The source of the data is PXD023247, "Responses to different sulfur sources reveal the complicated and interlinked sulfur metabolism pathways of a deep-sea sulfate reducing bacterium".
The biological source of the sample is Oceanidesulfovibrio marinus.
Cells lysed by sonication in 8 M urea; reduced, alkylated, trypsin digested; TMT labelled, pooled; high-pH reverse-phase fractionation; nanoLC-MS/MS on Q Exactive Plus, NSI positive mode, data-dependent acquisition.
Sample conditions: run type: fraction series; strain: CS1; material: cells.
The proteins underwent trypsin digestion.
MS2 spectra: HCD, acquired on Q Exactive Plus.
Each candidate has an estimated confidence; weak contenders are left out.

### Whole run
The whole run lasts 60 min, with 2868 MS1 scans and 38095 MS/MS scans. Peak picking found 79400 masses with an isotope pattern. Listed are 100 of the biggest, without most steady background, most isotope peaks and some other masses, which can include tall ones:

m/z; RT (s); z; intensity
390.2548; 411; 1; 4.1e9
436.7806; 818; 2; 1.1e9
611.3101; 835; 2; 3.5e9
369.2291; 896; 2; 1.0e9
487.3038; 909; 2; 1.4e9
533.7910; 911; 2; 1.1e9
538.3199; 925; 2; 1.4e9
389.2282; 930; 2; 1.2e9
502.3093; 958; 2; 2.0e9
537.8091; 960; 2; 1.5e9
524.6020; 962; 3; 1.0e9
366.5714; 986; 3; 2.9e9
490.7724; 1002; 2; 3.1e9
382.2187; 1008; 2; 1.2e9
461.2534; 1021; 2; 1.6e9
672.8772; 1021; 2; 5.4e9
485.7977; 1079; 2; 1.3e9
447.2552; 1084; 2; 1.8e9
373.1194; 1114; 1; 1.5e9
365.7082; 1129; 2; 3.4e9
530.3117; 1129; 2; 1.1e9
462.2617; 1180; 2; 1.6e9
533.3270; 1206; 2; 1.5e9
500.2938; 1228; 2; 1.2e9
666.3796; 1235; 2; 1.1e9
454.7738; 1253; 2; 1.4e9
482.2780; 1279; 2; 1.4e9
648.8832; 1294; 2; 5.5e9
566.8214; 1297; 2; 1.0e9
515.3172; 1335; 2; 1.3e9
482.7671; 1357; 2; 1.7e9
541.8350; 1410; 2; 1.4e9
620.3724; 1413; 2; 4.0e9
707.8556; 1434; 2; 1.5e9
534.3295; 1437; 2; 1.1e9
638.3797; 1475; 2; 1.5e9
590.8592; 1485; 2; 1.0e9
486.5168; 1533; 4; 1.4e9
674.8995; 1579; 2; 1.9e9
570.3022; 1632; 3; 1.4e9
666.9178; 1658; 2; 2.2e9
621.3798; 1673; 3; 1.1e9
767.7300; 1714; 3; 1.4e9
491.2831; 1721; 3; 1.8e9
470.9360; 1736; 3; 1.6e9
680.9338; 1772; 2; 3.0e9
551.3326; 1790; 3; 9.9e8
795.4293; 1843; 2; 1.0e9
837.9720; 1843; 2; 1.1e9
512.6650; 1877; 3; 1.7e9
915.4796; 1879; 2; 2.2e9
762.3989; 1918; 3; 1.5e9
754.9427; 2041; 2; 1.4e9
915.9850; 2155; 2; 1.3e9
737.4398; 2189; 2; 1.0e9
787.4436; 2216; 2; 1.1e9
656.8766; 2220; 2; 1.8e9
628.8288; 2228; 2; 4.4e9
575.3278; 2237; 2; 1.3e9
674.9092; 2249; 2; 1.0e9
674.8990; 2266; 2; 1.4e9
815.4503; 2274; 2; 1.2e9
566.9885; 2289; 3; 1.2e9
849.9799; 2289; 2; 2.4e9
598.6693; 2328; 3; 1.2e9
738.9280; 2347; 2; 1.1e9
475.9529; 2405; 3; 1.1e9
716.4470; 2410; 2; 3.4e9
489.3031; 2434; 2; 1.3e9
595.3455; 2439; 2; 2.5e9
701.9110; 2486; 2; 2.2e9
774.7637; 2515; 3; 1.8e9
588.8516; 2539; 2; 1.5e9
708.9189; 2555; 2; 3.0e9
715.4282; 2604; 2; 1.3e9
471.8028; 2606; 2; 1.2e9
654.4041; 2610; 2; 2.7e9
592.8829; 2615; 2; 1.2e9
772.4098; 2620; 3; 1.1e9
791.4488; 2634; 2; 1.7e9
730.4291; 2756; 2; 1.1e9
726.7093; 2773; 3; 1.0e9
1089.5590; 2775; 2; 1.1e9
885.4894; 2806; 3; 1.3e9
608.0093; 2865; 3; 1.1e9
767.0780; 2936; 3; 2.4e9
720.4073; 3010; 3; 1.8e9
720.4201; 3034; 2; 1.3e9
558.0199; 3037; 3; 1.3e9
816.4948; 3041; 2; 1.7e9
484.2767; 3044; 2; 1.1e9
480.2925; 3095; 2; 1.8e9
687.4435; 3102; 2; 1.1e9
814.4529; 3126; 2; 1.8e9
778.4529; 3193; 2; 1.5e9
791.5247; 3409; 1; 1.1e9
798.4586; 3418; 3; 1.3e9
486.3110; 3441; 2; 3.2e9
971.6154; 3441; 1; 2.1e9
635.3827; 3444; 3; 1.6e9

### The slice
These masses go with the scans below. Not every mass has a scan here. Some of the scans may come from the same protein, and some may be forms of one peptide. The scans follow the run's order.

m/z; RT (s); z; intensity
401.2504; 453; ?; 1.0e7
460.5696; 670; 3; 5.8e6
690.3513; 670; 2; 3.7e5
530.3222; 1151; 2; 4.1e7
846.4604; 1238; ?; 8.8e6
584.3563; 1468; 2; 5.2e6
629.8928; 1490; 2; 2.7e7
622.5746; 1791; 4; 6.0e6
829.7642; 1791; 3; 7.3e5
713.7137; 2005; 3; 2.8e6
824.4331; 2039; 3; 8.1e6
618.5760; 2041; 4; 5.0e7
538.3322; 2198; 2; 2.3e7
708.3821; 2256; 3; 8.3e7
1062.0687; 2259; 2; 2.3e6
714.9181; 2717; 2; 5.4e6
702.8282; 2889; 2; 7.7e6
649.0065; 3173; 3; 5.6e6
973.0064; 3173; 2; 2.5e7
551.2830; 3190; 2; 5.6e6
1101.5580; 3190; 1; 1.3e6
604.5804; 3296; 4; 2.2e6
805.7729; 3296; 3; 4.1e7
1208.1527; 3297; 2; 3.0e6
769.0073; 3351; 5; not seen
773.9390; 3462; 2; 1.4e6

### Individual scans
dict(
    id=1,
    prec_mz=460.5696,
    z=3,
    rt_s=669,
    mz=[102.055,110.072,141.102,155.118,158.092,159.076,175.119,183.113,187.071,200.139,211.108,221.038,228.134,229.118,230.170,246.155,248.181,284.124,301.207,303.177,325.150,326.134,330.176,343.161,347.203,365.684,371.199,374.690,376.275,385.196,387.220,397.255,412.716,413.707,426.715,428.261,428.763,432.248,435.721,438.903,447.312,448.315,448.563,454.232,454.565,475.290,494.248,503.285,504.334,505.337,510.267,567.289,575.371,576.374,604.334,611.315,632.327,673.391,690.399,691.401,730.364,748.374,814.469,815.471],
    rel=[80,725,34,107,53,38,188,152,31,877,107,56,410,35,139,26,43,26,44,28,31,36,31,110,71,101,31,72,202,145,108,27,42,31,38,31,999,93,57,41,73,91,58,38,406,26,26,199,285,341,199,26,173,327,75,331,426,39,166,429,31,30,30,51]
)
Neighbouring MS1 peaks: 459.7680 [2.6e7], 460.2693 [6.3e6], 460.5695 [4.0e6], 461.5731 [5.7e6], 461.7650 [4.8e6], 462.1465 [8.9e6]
Peptide call: [+229.1629]-AMAEHTYTAR
Conf.: 99%
Source protein: Spore protein YkvP/CgeB glycosyl transferase-like domain-containing protein (DQK91_06600, A0A6P1ZIG8)
Ions assigned: 102.055 imm E; 110.072 imm H; 158.092 y1-NH3; 175.119 y1; 230.170 tag ion; 246.155 y2; 301.207 b1; 330.176 y3-NH3; 347.203 y3; 365.684 y6-H2O²⁺; 374.690 y6²⁺; 385.196 b5²⁺; 426.715 b6-H2O²⁺; 432.248 b2; 435.721 b6²⁺; 454.565 precursor-H2O³⁺; 475.290 a3; 503.285 b3; 510.267 y4; 604.334 a4; 611.315 y5; 632.327 b4; 730.364 y6-H2O; 748.374 y6

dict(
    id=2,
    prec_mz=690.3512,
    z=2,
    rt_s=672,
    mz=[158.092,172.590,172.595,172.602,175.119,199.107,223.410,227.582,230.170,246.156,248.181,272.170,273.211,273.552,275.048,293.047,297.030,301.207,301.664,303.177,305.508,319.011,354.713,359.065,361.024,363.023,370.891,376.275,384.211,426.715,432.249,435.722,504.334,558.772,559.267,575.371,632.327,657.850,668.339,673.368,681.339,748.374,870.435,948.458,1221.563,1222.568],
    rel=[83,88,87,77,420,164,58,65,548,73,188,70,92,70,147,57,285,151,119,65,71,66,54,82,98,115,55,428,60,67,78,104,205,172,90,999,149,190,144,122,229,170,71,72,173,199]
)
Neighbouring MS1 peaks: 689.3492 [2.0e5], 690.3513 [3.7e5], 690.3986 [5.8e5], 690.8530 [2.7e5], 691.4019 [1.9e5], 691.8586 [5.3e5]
Same neutral mass as scan 1, in a different charge state and at about the same time. The peaks in common include that scan's b1, b2, b4, b6²⁺, y1, y2 and y6.
Peptide call: [+229.1629]-AMAEHTYTAR
Conf.: 99%
Source protein: Spore protein YkvP/CgeB glycosyl transferase-like domain-containing protein (DQK91_06600, A0A6P1ZIG8)
Ions assigned: 158.092 y1-NH3; 175.119 y1; 230.170 tag ion; 246.156 y2; 273.211 a1; 301.207 b1; 426.715 b6-H2O²⁺; 432.249 b2; 435.722 b6²⁺; 558.772 b8-H2O²⁺; 632.327 b4; 681.339 precursor-H2O²⁺; 748.374 y6; 870.435 b6; 948.458 y8

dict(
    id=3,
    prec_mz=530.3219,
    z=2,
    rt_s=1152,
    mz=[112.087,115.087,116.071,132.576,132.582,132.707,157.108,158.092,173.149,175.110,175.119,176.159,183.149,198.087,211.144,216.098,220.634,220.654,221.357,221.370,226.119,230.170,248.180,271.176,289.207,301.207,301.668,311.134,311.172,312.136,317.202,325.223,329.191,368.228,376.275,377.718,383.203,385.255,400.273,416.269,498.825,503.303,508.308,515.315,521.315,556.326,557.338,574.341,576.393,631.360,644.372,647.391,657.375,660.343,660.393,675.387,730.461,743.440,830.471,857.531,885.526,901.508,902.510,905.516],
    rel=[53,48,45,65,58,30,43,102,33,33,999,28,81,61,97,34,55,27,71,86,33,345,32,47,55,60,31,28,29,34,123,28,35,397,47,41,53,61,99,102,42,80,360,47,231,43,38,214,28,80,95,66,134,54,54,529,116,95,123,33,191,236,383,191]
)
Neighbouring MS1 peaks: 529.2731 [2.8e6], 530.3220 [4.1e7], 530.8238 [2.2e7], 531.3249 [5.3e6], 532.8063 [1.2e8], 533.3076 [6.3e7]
Peptide call: [+229.1629]-SVSATPLR
Conf.: 99%
Source protein: Spore protein YkvP/CgeB glycosyl transferase-like domain-containing protein (DQK91_06600, A0A6P1ZIG8)
Ions assigned: 112.087 imm R-NH3; 157.108 y1-H2O; 158.092 y1-NH3; 175.119 y1; 183.149 int PL-CO; 211.144 int PL; 230.170 tag ion; 271.176 y2-NH3; 289.207 a1; 317.202 b1; 368.228 y3-NH3; 385.255 y3; 416.269 b2; 503.303 b3; 521.315 precursor-H2O²⁺; 556.326 b4-H2O; 557.338 y5; 574.341 b4; 644.372 y6; 647.391 a5; 657.375 b5-H2O; 675.387 b5; 743.440 y7; 857.531 a7; 885.526 b7

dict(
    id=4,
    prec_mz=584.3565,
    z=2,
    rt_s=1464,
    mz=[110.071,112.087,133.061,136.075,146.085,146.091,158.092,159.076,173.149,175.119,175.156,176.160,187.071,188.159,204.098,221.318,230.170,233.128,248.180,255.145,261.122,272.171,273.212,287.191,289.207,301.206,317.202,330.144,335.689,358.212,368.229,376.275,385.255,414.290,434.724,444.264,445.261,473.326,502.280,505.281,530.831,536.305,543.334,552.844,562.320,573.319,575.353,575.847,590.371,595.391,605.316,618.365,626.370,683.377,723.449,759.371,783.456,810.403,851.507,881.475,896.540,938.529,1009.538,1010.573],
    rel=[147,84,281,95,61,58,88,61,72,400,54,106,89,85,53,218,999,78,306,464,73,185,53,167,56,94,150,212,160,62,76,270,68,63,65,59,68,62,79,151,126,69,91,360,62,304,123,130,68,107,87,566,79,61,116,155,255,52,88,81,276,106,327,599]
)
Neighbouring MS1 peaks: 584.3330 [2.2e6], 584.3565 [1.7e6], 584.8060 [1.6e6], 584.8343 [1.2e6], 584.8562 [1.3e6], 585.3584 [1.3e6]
Peptide call: [+229.1629]-SQGAPILPR
Conf.: 99%
Source protein: Formate dehydrogenase accessory protein FdhE (DQK91_10850, A0A6P1ZIW9)
Ions assigned: 112.087 imm R-NH3; 158.092 y1-NH3; 175.119 y1; 230.170 tag ion; 255.145 y2-NH3; 272.171 y2; 289.207 a1; 317.202 b1; 368.229 y3-NH3; 385.255 y3; 445.261 b2; 502.280 b3; 573.319 b4; 575.353 precursor-H2O²⁺; 575.847 precursor-NH3²⁺; 595.391 y5; 723.449 y7; 783.456 b6; 851.507 y8; 896.540 b7

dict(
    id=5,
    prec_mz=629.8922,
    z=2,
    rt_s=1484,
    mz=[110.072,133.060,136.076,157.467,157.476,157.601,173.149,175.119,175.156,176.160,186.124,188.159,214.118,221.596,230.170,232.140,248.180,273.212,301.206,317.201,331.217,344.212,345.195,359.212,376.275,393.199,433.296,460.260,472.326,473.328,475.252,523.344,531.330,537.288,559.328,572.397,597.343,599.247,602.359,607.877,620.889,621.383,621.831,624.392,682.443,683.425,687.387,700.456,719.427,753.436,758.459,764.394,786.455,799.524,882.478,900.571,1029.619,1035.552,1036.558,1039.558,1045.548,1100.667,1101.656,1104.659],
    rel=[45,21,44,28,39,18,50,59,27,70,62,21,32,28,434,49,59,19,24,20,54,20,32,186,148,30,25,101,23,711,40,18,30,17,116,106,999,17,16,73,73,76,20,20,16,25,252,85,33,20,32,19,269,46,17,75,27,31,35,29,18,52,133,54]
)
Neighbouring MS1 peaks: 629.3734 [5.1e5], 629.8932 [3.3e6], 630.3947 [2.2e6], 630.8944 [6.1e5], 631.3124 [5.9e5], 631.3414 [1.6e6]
Peptide call: [+229.1629]-ETVQVPK[+229.1629]
Conf.: 99%
Source protein: Formate dehydrogenase accessory protein FdhE (DQK91_10850, A0A6P1ZIW9)
Ions assigned: 230.170 tag ion; 331.217 a1; 359.212 b1; 376.275 y1; 460.260 b2; 473.328 y2; 531.330 a3; 559.328 b3; 572.397 y3; 620.889 precursor-H2O²⁺; 621.383 precursor-NH3²⁺; 682.443 y4-H2O; 683.425 y4-NH3; 687.387 b4; 700.456 y4; 758.459 a5; 786.455 b5; 799.524 y5; 900.571 y6

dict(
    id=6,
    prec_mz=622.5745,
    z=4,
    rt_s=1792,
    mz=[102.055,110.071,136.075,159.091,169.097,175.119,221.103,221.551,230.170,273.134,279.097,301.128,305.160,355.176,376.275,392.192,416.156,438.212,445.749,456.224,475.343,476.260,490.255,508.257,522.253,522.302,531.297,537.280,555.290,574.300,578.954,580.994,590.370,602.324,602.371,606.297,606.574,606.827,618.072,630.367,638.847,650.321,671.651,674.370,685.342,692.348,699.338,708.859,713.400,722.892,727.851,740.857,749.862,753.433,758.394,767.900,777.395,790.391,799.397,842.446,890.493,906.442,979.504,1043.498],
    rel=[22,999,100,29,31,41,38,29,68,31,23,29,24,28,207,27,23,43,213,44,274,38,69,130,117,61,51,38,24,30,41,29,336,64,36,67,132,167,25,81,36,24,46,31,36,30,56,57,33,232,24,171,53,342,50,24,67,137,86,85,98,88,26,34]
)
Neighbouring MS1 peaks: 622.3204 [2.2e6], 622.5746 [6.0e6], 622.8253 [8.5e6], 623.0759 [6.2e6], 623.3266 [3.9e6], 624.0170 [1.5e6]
Peptide call: [+229.1629]-EATVM[+15.9949]EHPAWTVHYDVK[+229.1629]
Conf.: 99%
Source protein: DUF4198 domain-containing protein (DQK91_11590, A0A6P1ZI31)
Ions assigned: 102.055 imm E; 110.071 imm H; 136.075 imm Y; 159.091 imm W; 169.097 int PA; 230.170 tag ion; 273.134 int HY-CO; 279.097 int YD; 301.128 int HY; 355.176 int PAW; 376.275 y1; 416.156 int HYD; 445.749 y5²⁺; 456.224 int PAWT; 475.343 y2; 522.253 b7²⁺; 531.297 b3; 555.290 int PAWTV; 578.954 b13³⁺; 590.370 y3; 602.371 a4; 606.297 b9²⁺; 606.574 precursor-CH4SO⁴⁺; 606.827 precursor-CH4SO⁴⁺ 13C; 618.072 precursor-H2O⁴⁺; 630.367 b4; 638.847 y8²⁺; 671.651 b15³⁺; 674.370 y9²⁺; 692.348 int PAWTVH; 699.338 b10²⁺; 713.400 b5-CH4SO; 722.892 y10²⁺; 740.857 b11-H2O²⁺; 749.862 b11²⁺; 753.433 y4; 777.395 b5; 790.391 b12-H2O²⁺; 799.397 b12²⁺; 842.446 b6-CH4SO; 890.493 y5; 906.442 b6; 979.504 b7-CH4SO; 1043.498 b7

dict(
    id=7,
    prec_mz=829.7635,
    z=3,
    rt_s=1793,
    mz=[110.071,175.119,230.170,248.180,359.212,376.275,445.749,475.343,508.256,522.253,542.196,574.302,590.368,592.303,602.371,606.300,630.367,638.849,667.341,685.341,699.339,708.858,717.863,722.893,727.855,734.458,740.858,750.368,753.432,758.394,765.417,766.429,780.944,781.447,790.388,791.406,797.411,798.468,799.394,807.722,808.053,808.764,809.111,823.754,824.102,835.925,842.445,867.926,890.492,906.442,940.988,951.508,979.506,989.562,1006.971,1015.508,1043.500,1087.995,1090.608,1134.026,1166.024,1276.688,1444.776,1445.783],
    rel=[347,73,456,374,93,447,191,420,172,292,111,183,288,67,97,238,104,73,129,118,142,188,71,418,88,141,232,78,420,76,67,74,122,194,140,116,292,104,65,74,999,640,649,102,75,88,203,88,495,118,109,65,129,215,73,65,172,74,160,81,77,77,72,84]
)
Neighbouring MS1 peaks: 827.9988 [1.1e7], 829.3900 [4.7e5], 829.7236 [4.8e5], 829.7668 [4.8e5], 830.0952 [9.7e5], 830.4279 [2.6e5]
The same neutral mass as scan 6, at another charge and at about the same time. Shared peaks include scan 6's y1, y2, y3, y4, y5, y5²⁺, y8²⁺ and y10²⁺.
Peptide call: [+229.1629]-EATVM[+15.9949]EHPAWTVHYDVK[+229.1629]
Conf.: 99%
Source protein: DUF4198 domain-containing protein (DQK91_11590, A0A6P1ZI31)
Ions assigned: 110.071 imm H; 230.170 tag ion; 359.212 b1; 376.275 y1; 445.749 y5²⁺; 475.343 y2; 522.253 b7²⁺; 590.368 y3; 602.371 a4; 606.300 b9²⁺; 630.367 b4; 638.849 y8²⁺; 699.339 b10²⁺; 722.893 y10²⁺; 740.858 b11-H2O²⁺; 753.432 y4; 790.388 b12-H2O²⁺; 799.394 b12²⁺; 823.754 precursor-H2O³⁺; 842.445 b6-CH4SO; 867.926 b13²⁺; 890.492 y5; 906.442 b6; 979.506 b7-CH4SO; 989.562 y6; 1006.971 b15²⁺; 1015.508 a7; 1043.500 b7; 1090.608 y7; 1276.688 y8; 1444.776 y10; 1445.783 y10 13C

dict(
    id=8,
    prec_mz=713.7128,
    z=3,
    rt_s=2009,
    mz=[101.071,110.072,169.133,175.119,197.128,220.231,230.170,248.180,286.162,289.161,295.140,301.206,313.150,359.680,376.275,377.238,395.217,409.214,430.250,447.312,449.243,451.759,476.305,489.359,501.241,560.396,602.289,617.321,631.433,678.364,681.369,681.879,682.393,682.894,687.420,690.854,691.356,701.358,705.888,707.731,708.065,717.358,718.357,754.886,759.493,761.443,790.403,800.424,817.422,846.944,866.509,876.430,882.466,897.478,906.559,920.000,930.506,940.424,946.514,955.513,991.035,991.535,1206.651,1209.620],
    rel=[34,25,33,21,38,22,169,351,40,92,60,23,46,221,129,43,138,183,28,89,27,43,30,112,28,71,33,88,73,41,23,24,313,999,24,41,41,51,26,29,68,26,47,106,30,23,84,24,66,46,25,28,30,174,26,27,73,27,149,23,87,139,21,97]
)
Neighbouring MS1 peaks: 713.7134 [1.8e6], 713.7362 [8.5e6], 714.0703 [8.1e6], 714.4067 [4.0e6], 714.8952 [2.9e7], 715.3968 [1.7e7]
Peptide call: [+229.1629]-HFGM[+15.9949]VIPSQPVVTPDNR
Conf.: 98%
Source protein: DUF4198 domain-containing protein (DQK91_11590, A0A6P1ZI31)
Ions assigned: 101.071 imm Q; 110.072 imm H; 175.119 y1; 230.170 tag ion; 286.162 b3²⁺; 289.161 y2; 295.140 int PSQ-H2O; 313.150 int PSQ; 359.680 b4²⁺; 409.214 b5²⁺; 449.243 y8²⁺; 501.241 y4; 602.289 y5; 701.358 y6; 718.357 b4; 800.424 y7; 817.422 b5; 866.509 b6-CH4SO; 897.478 y8; 930.506 b6; 1209.620 y11

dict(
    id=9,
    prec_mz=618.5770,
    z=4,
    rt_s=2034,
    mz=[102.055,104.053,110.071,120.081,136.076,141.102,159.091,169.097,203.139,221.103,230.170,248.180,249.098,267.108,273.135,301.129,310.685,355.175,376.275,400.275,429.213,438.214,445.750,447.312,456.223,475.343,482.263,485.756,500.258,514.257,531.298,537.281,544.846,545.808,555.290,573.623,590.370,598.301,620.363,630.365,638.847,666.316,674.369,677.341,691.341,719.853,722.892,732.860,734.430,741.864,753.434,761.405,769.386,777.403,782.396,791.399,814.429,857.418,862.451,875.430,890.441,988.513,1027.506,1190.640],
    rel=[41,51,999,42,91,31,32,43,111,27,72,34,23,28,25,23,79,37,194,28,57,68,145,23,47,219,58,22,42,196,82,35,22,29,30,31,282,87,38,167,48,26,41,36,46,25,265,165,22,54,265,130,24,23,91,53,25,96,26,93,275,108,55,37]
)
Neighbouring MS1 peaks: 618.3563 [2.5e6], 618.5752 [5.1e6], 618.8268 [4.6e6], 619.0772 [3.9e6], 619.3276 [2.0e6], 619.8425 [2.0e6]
Compared with scan 7, this peptide measures about 15.99 Da lighter. Shared peaks include that scan's b4, y1, y2, y3, y4, y5²⁺, y8²⁺ and y10²⁺. Shifted by that mass, divided by the ion's charge: scan 7's b6 to 890.441, b7 to 1027.506, b7²⁺ to 514.257, b9²⁺ to 598.301, b10²⁺ to 691.341.
Peptide call: [+229.1629]-EATVMEHPAWTVHYDVK[+229.1629]
Conf.: 99%
Source protein: DUF4198 domain-containing protein (DQK91_11590, A0A6P1ZI31)
Ions assigned: 102.055 imm E; 104.053 imm M; 110.071 imm H; 136.076 imm Y; 141.102 int PA-CO; 159.091 imm W; 169.097 int PA; 230.170 tag ion; 249.098 int EH-H2O; 267.108 int EH; 273.135 int HY-CO; 301.129 int HY; 355.175 int PAW; 376.275 y1; 445.750 y5²⁺; 456.223 int PAWT; 475.343 y2; 482.263 y10³⁺; 514.257 b7²⁺; 531.298 b3; 545.808 y7²⁺; 555.290 int PAWTV; 573.623 b13³⁺; 590.370 y3; 598.301 b9²⁺; 630.365 b4; 638.847 y8²⁺; 666.316 b15³⁺; 674.369 y9²⁺; 691.341 b10²⁺; 722.892 y10²⁺; 732.860 b11-H2O²⁺; 741.864 b11²⁺; 753.434 y4; 761.405 b5; 782.396 b12-H2O²⁺; 791.399 b12²⁺; 862.451 a6; 890.441 b6; 1027.506 b7

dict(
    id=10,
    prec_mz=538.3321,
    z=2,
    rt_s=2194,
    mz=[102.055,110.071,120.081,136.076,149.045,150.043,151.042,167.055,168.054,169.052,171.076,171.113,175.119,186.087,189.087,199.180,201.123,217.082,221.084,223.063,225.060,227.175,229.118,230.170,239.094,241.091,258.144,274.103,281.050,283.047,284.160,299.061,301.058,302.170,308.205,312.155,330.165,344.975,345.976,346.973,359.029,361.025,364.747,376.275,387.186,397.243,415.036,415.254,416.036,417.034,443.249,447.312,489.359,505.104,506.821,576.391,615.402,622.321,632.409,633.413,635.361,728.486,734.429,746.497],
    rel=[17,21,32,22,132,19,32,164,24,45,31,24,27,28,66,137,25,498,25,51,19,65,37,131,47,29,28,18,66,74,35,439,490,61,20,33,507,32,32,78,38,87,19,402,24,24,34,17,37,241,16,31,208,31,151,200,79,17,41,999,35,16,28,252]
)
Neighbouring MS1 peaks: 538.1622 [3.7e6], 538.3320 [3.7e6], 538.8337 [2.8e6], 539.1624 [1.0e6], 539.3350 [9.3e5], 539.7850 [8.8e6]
Peptide call: TDLLGSLK[+229.1629]
Conf.: 99%
Source protein: DUF4198 domain-containing protein (DQK91_11590, A0A6P1ZI31)
Ions assigned: 171.113 int LG; 189.087 a2; 199.180 int LL-CO; 201.123 int SL; 217.082 b2; 227.175 int LL; 229.118 int DL; 230.170 tag ion; 258.144 int LGS; 302.170 a3; 308.205 y4-H2O²⁺; 312.155 b3-H2O; 330.165 b3; 364.747 y5-H2O²⁺; 376.275 y1; 415.254 a4; 443.249 b4; 489.359 y2; 576.391 y3; 615.402 y4-H2O; 633.413 y4; 728.486 y5-H2O; 746.497 y5

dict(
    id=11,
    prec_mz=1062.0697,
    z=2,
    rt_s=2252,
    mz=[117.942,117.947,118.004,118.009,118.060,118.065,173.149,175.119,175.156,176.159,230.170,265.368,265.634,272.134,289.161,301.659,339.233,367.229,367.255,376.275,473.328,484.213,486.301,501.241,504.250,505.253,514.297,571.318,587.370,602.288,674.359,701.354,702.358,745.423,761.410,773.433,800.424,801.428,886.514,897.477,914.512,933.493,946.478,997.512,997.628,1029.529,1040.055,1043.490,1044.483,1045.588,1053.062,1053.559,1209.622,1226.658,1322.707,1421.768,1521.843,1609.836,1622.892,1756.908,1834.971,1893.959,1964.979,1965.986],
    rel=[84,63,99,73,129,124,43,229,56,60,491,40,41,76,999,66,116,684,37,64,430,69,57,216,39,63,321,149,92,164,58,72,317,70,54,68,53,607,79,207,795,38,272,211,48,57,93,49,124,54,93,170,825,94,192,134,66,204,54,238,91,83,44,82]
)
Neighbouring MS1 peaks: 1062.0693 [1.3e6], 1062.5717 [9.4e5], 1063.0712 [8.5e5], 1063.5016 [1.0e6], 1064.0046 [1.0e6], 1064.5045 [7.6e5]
Relative to scan 8, this peptide measures about 15.99 Da lighter. Shared peaks include that scan's y1, y2, y4, y5, y6, y7, y8 and y11. Shifted by that mass: that scan's b4 to 702.358, b5 to 801.428, b6 to 914.512.
Peptide call: [+229.1629]-HFGMVIPSQPVVTPDNR
Conf.: 99%
Source protein: DUF4198 domain-containing protein (DQK91_11590, A0A6P1ZI31)
Ions assigned: 175.119 y1; 230.170 tag ion; 272.134 y2-NH3; 289.161 y2; 339.233 a1; 367.229 b1; 484.213 y4-NH3; 486.301 a2; 501.241 y4; 514.297 b2; 571.318 b3; 602.288 y5; 674.359 a4; 701.354 y6; 702.358 b4; 773.433 a5; 800.424 y7; 801.428 b5; 886.514 a6; 897.477 y8; 914.512 b6; 1053.062 precursor-H2O²⁺; 1053.559 precursor-NH3²⁺; 1209.622 y11; 1226.658 b9; 1322.707 y12; 1421.768 y13; 1521.843 b12; 1609.836 y15; 1622.892 b13; 1756.908 y16; 1834.971 b15

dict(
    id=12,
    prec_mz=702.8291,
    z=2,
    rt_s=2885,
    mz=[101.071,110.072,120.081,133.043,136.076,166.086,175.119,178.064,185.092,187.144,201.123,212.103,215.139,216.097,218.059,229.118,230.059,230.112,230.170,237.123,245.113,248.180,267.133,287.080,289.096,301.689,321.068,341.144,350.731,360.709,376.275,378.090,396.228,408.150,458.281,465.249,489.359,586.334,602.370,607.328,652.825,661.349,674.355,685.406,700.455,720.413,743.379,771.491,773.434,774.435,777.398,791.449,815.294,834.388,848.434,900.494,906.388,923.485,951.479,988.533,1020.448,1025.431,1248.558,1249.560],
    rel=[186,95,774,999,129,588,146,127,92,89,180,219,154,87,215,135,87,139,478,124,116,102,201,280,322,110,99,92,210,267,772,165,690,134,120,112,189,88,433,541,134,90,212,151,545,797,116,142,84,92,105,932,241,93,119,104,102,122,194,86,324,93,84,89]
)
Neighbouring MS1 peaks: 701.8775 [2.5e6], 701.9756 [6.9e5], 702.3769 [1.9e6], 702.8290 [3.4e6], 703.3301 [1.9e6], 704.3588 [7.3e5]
Peptide call: [+229.1629]-TFELAC[+57.0215]C[+57.0215]GAF
Conf.: 99%
Source protein: Spore protein YkvP/CgeB glycosyl transferase-like domain-containing protein (DQK91_06600, A0A6P1ZIG8)
Ions assigned: 120.081 imm F; 133.043 imm C(cam); 166.086 y1; 230.170 tag ion; 237.123 y2; 289.096 int C[+57.0215]GA; 378.090 int C[+57.0215]C[+57.0215]G; 607.328 b3; 720.413 b4; 773.434 b5-H2O; 791.449 b5; 923.485 a6; 951.479 b6

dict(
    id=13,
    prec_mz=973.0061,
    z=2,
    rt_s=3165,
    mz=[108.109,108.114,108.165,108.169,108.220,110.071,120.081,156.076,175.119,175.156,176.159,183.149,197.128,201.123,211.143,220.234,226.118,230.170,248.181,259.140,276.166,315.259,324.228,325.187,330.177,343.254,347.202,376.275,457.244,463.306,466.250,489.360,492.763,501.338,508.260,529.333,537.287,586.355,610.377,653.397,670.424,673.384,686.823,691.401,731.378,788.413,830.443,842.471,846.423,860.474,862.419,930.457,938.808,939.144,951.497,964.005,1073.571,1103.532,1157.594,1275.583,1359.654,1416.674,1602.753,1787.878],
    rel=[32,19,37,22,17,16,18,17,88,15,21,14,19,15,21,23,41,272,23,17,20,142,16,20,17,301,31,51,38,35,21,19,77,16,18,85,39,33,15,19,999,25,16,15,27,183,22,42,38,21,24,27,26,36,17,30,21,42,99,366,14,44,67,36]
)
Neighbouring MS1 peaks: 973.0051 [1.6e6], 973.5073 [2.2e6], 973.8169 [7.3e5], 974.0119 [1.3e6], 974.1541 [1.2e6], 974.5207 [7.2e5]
Peptide call: [+229.1629]-IWGSDWEGDPLLATR
Conf.: 99%
Source protein: Spore protein YkvP/CgeB glycosyl transferase-like domain-containing protein (DQK91_06600, A0A6P1ZIG8)
Ions assigned: 175.119 y1; 183.149 int PL-CO; 211.143 int PL; 230.170 tag ion; 259.140 y2-NH3; 276.166 y2; 315.259 a1; 324.228 int PLL; 330.177 y3-NH3; 343.254 b1; 347.202 y3; 501.338 a2; 529.333 b2; 586.355 b3; 653.397 y6-NH3; 670.424 y6; 673.384 b4; 788.413 b5; 842.471 y8; 964.005 precursor-H2O²⁺; 1103.532 b7; 1157.594 y10; 1275.583 b9; 1359.654 y12; 1416.674 y13; 1602.753 y14

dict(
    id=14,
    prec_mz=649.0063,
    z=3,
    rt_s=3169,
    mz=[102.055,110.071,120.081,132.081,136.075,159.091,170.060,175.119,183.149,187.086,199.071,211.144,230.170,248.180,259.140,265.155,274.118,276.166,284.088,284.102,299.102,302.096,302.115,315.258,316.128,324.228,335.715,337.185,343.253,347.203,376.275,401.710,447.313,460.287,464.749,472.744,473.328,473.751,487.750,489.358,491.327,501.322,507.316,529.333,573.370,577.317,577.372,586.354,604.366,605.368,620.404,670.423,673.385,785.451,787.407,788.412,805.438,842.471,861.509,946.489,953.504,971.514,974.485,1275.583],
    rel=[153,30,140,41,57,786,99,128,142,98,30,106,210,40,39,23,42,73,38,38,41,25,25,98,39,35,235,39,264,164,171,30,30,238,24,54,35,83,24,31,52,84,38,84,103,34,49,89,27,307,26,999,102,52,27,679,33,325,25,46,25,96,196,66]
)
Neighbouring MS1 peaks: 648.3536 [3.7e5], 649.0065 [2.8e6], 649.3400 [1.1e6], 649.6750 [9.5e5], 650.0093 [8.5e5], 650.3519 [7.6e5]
Same neutral mass as scan 13, in a different charge state and at about the same time. Shared peaks include scan 13's b4, b5, b9, y1, y2, y3, y6 and y8.
Peptide call: [+229.1629]-IWGSDWEGDPLLATR
Conf.: 99%
Source protein: Spore protein YkvP/CgeB glycosyl transferase-like domain-containing protein (DQK91_06600, A0A6P1ZIG8)
Ions assigned: 102.055 imm E; 159.091 imm W; 175.119 y1; 183.149 int PL-CO; 211.144 int PL; 230.170 tag ion; 259.140 y2-NH3; 274.118 int DW-CO; 276.166 y2; 284.088 int EGD-H2O; 302.096 int EGD; 302.115 int DW; 315.258 a1; 316.128 int WE; 324.228 int PLL; 335.715 y6²⁺; 343.253 b1; 347.203 y3; 460.287 y4; 529.333 b2; 573.370 y5; 586.354 b3; 670.423 y6; 673.385 b4; 785.451 y7; 788.412 b5; 842.471 y8; 953.504 y9-H2O; 971.514 y9; 974.485 b6; 1275.583 b9

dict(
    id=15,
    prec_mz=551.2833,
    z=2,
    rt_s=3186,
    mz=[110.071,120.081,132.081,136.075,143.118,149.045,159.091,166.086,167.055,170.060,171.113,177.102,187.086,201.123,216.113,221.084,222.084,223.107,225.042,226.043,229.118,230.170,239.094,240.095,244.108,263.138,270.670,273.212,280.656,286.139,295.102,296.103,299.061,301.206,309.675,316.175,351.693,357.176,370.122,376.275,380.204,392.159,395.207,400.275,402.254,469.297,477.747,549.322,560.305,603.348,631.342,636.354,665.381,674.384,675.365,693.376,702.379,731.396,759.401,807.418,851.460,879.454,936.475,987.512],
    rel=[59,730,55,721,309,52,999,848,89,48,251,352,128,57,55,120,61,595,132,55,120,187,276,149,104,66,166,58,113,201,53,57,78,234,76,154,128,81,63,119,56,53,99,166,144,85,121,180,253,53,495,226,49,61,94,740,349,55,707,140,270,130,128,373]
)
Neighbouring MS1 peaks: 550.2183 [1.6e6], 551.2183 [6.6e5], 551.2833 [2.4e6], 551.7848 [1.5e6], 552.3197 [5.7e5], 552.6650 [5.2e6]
Peptide call: [+229.1629]-ATFSGWGF
Conf.: 99%
Source protein: Formate dehydrogenase accessory protein FdhE (DQK91_10850, A0A6P1ZIW9)
Ions assigned: 120.081 imm F; 159.091 imm W; 166.086 y1; 223.107 y2; 230.170 tag ion; 273.212 a1; 301.206 b1; 402.254 b2; 549.322 b3; 636.354 b4; 665.381 a5; 675.365 b5-H2O; 693.376 b5; 851.460 a6; 879.454 b6; 936.475 b7

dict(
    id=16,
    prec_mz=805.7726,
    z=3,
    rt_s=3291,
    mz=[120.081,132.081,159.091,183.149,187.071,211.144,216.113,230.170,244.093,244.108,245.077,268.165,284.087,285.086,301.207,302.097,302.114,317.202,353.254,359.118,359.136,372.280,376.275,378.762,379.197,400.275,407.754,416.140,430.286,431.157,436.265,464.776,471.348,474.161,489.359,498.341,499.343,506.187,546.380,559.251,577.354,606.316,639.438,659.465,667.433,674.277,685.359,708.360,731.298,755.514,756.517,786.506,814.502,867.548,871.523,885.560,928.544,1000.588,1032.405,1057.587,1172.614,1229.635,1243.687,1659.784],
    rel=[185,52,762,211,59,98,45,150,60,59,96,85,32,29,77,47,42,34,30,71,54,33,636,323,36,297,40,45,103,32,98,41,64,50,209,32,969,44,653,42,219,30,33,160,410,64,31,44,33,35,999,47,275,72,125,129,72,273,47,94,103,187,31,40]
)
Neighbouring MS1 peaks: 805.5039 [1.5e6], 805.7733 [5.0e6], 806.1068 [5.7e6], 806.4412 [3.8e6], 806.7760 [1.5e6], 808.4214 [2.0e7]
Peptide call: [+229.1629]-AVVPAFGGEDGWDEPLGLK[+229.1629]
Conf.: 99%
Source protein: DUF4198 domain-containing protein (DQK91_11590, A0A6P1ZI31)
Ions assigned: 120.081 imm F; 159.091 imm W; 183.149 int PL-CO; 187.071 int GE; 211.144 int PL; 216.113 int GW-CO; 230.170 tag ion; 244.093 int GGE; 244.108 int GW; 245.077 int ED; 268.165 int VPA; 284.087 int GED-H2O; 301.207 b1; 302.097 int GED; 302.114 int WD; 359.118 int GGED; 359.136 int DGW; 372.280 a2; 376.275 y1; 378.762 y5²⁺; 400.275 b2; 431.157 int WDE; 471.348 a3; 474.161 int DGWD; 489.359 y2; 499.343 b3; 546.380 y3; 559.251 int PAFGGE; 639.438 a5; 659.465 y4; 667.433 b5; 756.517 y5; 786.506 a6; 814.502 b6; 867.548 y6-H2O; 871.523 b7; 885.560 y6; 928.544 b8; 1000.588 y7; 1057.587 b9; 1172.614 b10; 1229.635 b11; 1243.687 y9; 1659.784 b14

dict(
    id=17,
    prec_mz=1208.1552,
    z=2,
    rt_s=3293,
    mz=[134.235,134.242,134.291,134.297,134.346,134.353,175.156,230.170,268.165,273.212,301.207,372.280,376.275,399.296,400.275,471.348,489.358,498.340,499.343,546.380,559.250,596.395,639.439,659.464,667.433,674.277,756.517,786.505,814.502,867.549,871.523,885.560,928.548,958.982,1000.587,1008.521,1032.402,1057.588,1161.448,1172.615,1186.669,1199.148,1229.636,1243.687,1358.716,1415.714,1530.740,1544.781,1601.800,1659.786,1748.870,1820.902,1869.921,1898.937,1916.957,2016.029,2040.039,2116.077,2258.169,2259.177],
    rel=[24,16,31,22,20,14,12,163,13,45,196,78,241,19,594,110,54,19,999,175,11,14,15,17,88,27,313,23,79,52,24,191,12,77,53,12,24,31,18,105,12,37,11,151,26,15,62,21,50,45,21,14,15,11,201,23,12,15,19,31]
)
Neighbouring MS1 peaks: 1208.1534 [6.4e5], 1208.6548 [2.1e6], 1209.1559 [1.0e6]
The same neutral mass as scan 16, in a different charge state and at about the same time. Recurring here: that scan's y1, y2, y3, y4, y5, y6, y7 and y9.
Peptide call: [+229.1629]-AVVPAFGGEDGWDEPLGLK[+229.1629]
Conf.: 99%
Source protein: DUF4198 domain-containing protein (DQK91_11590, A0A6P1ZI31)
Ions assigned: 230.170 tag ion; 268.165 int VPA; 273.212 a1; 301.207 b1; 372.280 a2; 376.275 y1; 400.275 b2; 471.348 a3; 489.358 y2; 499.343 b3; 546.380 y3; 559.250 int PAFGGE; 596.395 b4; 639.439 a5; 659.464 y4; 667.433 b5; 756.517 y5; 786.505 a6; 814.502 b6; 867.549 y6-H2O; 871.523 b7; 885.560 y6; 928.548 b8; 958.982 y16²⁺; 1000.587 y7; 1008.521 y17²⁺; 1057.588 b9; 1172.615 b10; 1186.669 y8; 1199.148 precursor-H2O²⁺; 1229.636 b11; 1243.687 y9; 1358.716 y10; 1415.714 b12; 1530.740 b13; 1544.781 y12; 1601.800 y13; 1659.786 b14; 1748.870 y14; 1869.921 b16; 1898.937 y16-H2O; 1916.957 y16; 2016.029 y17; 2040.039 b18

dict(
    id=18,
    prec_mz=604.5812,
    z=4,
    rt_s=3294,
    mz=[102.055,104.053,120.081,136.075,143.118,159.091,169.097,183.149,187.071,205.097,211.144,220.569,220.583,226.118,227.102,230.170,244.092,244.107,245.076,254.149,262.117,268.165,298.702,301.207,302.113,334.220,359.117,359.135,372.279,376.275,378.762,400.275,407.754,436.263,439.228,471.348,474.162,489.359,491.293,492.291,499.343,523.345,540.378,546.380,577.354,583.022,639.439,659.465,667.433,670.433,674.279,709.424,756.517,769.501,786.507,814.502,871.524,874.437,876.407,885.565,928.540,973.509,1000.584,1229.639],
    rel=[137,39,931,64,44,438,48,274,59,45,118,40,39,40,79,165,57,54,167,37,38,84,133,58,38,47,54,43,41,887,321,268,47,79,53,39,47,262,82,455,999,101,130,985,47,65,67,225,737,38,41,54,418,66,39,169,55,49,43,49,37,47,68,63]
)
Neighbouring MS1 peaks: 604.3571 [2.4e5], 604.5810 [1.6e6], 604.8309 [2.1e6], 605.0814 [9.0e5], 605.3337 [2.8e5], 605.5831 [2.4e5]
The same neutral mass as scan 17, in a different charge state and at about the same time. The peaks in common include scan 17's b11, y1, y2, y3, y4, y5, y6 and y7.
Peptide call: [+229.1629]-AVVPAFGGEDGWDEPLGLK[+229.1629]
Conf.: 99%
Source protein: DUF4198 domain-containing protein (DQK91_11590, A0A6P1ZI31)
Ions assigned: 102.055 imm E; 120.081 imm F; 159.091 imm W; 169.097 int PA; 183.149 int PL-CO; 187.071 int GE; 205.097 int FG; 211.144 int PL; 227.102 int EP; 230.170 tag ion; 244.092 int GGE; 244.107 int GW; 245.076 int ED; 262.117 int FGG; 268.165 int VPA; 301.207 b1; 302.113 int WD; 359.117 int GGED; 359.135 int DGW; 372.279 a2; 376.275 y1; 378.762 y5²⁺; 400.275 b2; 471.348 a3; 474.162 int DGWD; 489.359 y2; 499.343 b3; 546.380 y3; 639.439 a5; 659.465 y4; 667.433 b5; 756.517 y5; 786.507 a6; 814.502 b6; 871.524 b7; 885.565 y6; 928.540 b8; 1000.584 y7; 1229.639 b11

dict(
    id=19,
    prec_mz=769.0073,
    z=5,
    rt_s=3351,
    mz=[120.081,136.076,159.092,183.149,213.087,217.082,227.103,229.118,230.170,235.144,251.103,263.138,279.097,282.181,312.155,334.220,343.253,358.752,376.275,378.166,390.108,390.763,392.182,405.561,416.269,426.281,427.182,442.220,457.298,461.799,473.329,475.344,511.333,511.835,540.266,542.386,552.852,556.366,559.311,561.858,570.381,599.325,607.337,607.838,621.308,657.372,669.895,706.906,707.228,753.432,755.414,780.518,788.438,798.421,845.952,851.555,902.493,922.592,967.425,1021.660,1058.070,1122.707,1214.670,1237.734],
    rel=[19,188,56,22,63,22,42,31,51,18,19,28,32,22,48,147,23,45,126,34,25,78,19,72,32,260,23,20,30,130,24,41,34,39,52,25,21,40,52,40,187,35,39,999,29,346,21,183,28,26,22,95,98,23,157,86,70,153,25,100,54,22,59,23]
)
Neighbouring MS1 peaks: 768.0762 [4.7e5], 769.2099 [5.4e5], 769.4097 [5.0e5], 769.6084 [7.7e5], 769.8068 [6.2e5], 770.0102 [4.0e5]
Peptide call: no confident match

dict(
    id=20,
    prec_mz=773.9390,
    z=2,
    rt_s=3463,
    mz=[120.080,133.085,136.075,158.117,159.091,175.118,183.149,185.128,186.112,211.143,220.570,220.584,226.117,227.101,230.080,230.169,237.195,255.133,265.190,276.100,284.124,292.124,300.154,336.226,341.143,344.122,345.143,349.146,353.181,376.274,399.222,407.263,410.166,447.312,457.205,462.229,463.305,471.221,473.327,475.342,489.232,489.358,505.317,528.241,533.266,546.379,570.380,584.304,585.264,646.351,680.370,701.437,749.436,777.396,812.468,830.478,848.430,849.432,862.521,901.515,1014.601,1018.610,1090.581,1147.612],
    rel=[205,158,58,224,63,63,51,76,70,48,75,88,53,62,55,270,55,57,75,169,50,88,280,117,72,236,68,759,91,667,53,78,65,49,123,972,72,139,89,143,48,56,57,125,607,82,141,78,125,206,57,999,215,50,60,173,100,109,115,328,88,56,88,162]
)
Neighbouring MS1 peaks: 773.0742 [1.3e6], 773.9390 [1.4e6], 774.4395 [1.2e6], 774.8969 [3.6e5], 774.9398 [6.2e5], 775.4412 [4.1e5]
Peptide call: unassigned

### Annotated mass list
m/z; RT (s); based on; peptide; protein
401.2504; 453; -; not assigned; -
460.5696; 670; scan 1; [+229.1629]-AMAEHTYTAR; Spore protein YkvP/CgeB glycosyl transferase-like domain-containing protein (A0A6P1ZIG8)
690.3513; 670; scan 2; [+229.1629]-AMAEHTYTAR; Spore protein YkvP/CgeB glycosyl transferase-like domain-containing protein (A0A6P1ZIG8)
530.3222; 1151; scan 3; [+229.1629]-SVSATPLR; Spore protein YkvP/CgeB glycosyl transferase-like domain-containing protein (A0A6P1ZIG8)
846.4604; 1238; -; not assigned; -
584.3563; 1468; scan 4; [+229.1629]-SQGAPILPR; Formate dehydrogenase accessory protein FdhE (A0A6P1ZIW9)
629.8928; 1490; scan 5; [+229.1629]-ETVQVPK[+229.1629]; Formate dehydrogenase accessory protein FdhE (A0A6P1ZIW9)
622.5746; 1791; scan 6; [+229.1629]-EATVM[+15.9949]EHPAWTVHYDVK[+229.1629]; DUF4198 domain-containing protein (A0A6P1ZI31)
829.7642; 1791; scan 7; [+229.1629]-EATVM[+15.9949]EHPAWTVHYDVK[+229.1629]; DUF4198 domain-containing protein (A0A6P1ZI31)
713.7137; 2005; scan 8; [+229.1629]-HFGM[+15.9949]VIPSQPVVTPDNR; DUF4198 domain-containing protein (A0A6P1ZI31)
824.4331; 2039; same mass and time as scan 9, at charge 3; [+229.1629]-EATVMEHPAWTVHYDVK[+229.1629]; DUF4198 domain-containing protein (A0A6P1ZI31)
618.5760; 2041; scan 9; [+229.1629]-EATVMEHPAWTVHYDVK[+229.1629]; DUF4198 domain-containing protein (A0A6P1ZI31)
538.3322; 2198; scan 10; TDLLGSLK[+229.1629]; DUF4198 domain-containing protein (A0A6P1ZI31)
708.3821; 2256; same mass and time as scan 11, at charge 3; [+229.1629]-HFGMVIPSQPVVTPDNR; DUF4198 domain-containing protein (A0A6P1ZI31)
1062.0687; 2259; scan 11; [+229.1629]-HFGMVIPSQPVVTPDNR; DUF4198 domain-containing protein (A0A6P1ZI31)
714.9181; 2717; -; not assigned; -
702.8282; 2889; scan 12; [+229.1629]-TFELAC[+57.0215]C[+57.0215]GAF; Spore protein YkvP/CgeB glycosyl transferase-like domain-containing protein (A0A6P1ZIG8)
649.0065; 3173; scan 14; [+229.1629]-IWGSDWEGDPLLATR; Spore protein YkvP/CgeB glycosyl transferase-like domain-containing protein (A0A6P1ZIG8)
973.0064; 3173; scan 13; [+229.1629]-IWGSDWEGDPLLATR; Spore protein YkvP/CgeB glycosyl transferase-like domain-containing protein (A0A6P1ZIG8)
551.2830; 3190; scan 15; [+229.1629]-ATFSGWGF; Formate dehydrogenase accessory protein FdhE (A0A6P1ZIW9)
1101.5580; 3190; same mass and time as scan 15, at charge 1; [+229.1629]-ATFSGWGF; Formate dehydrogenase accessory protein FdhE (A0A6P1ZIW9)
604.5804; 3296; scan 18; [+229.1629]-AVVPAFGGEDGWDEPLGLK[+229.1629]; DUF4198 domain-containing protein (A0A6P1ZI31)
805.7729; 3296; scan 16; [+229.1629]-AVVPAFGGEDGWDEPLGLK[+229.1629]; DUF4198 domain-containing protein (A0A6P1ZI31)
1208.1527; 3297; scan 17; [+229.1629]-AVVPAFGGEDGWDEPLGLK[+229.1629]; DUF4198 domain-containing protein (A0A6P1ZI31)
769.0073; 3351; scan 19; not assigned; -
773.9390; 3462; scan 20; not assigned; -

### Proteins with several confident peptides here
- Scans 1, 2, 3, 12, 13 and 14: 4 peptides of Spore protein YkvP/CgeB glycosyl transferase-like domain-containing protein (DQK91_06600, A0A6P1ZIG8). These scans cover residues 2-9, 210-224, 270-279 and 331-340 of its 433 residues.
- Scans 4, 5 and 15: 3 peptides of Formate dehydrogenase accessory protein FdhE (DQK91_10850, A0A6P1ZIW9). These scans cover residues 43-49, 62-70 and 286-293 of its 293 residues.
- Scans 6, 7, 8, 9, 10, 11, 16, 17 and 18: 4 peptides of DUF4198 domain-containing protein (DQK91_11590, A0A6P1ZI31). These scans cover residues 23-39, 73-97 and 126-144 of its 255 residues.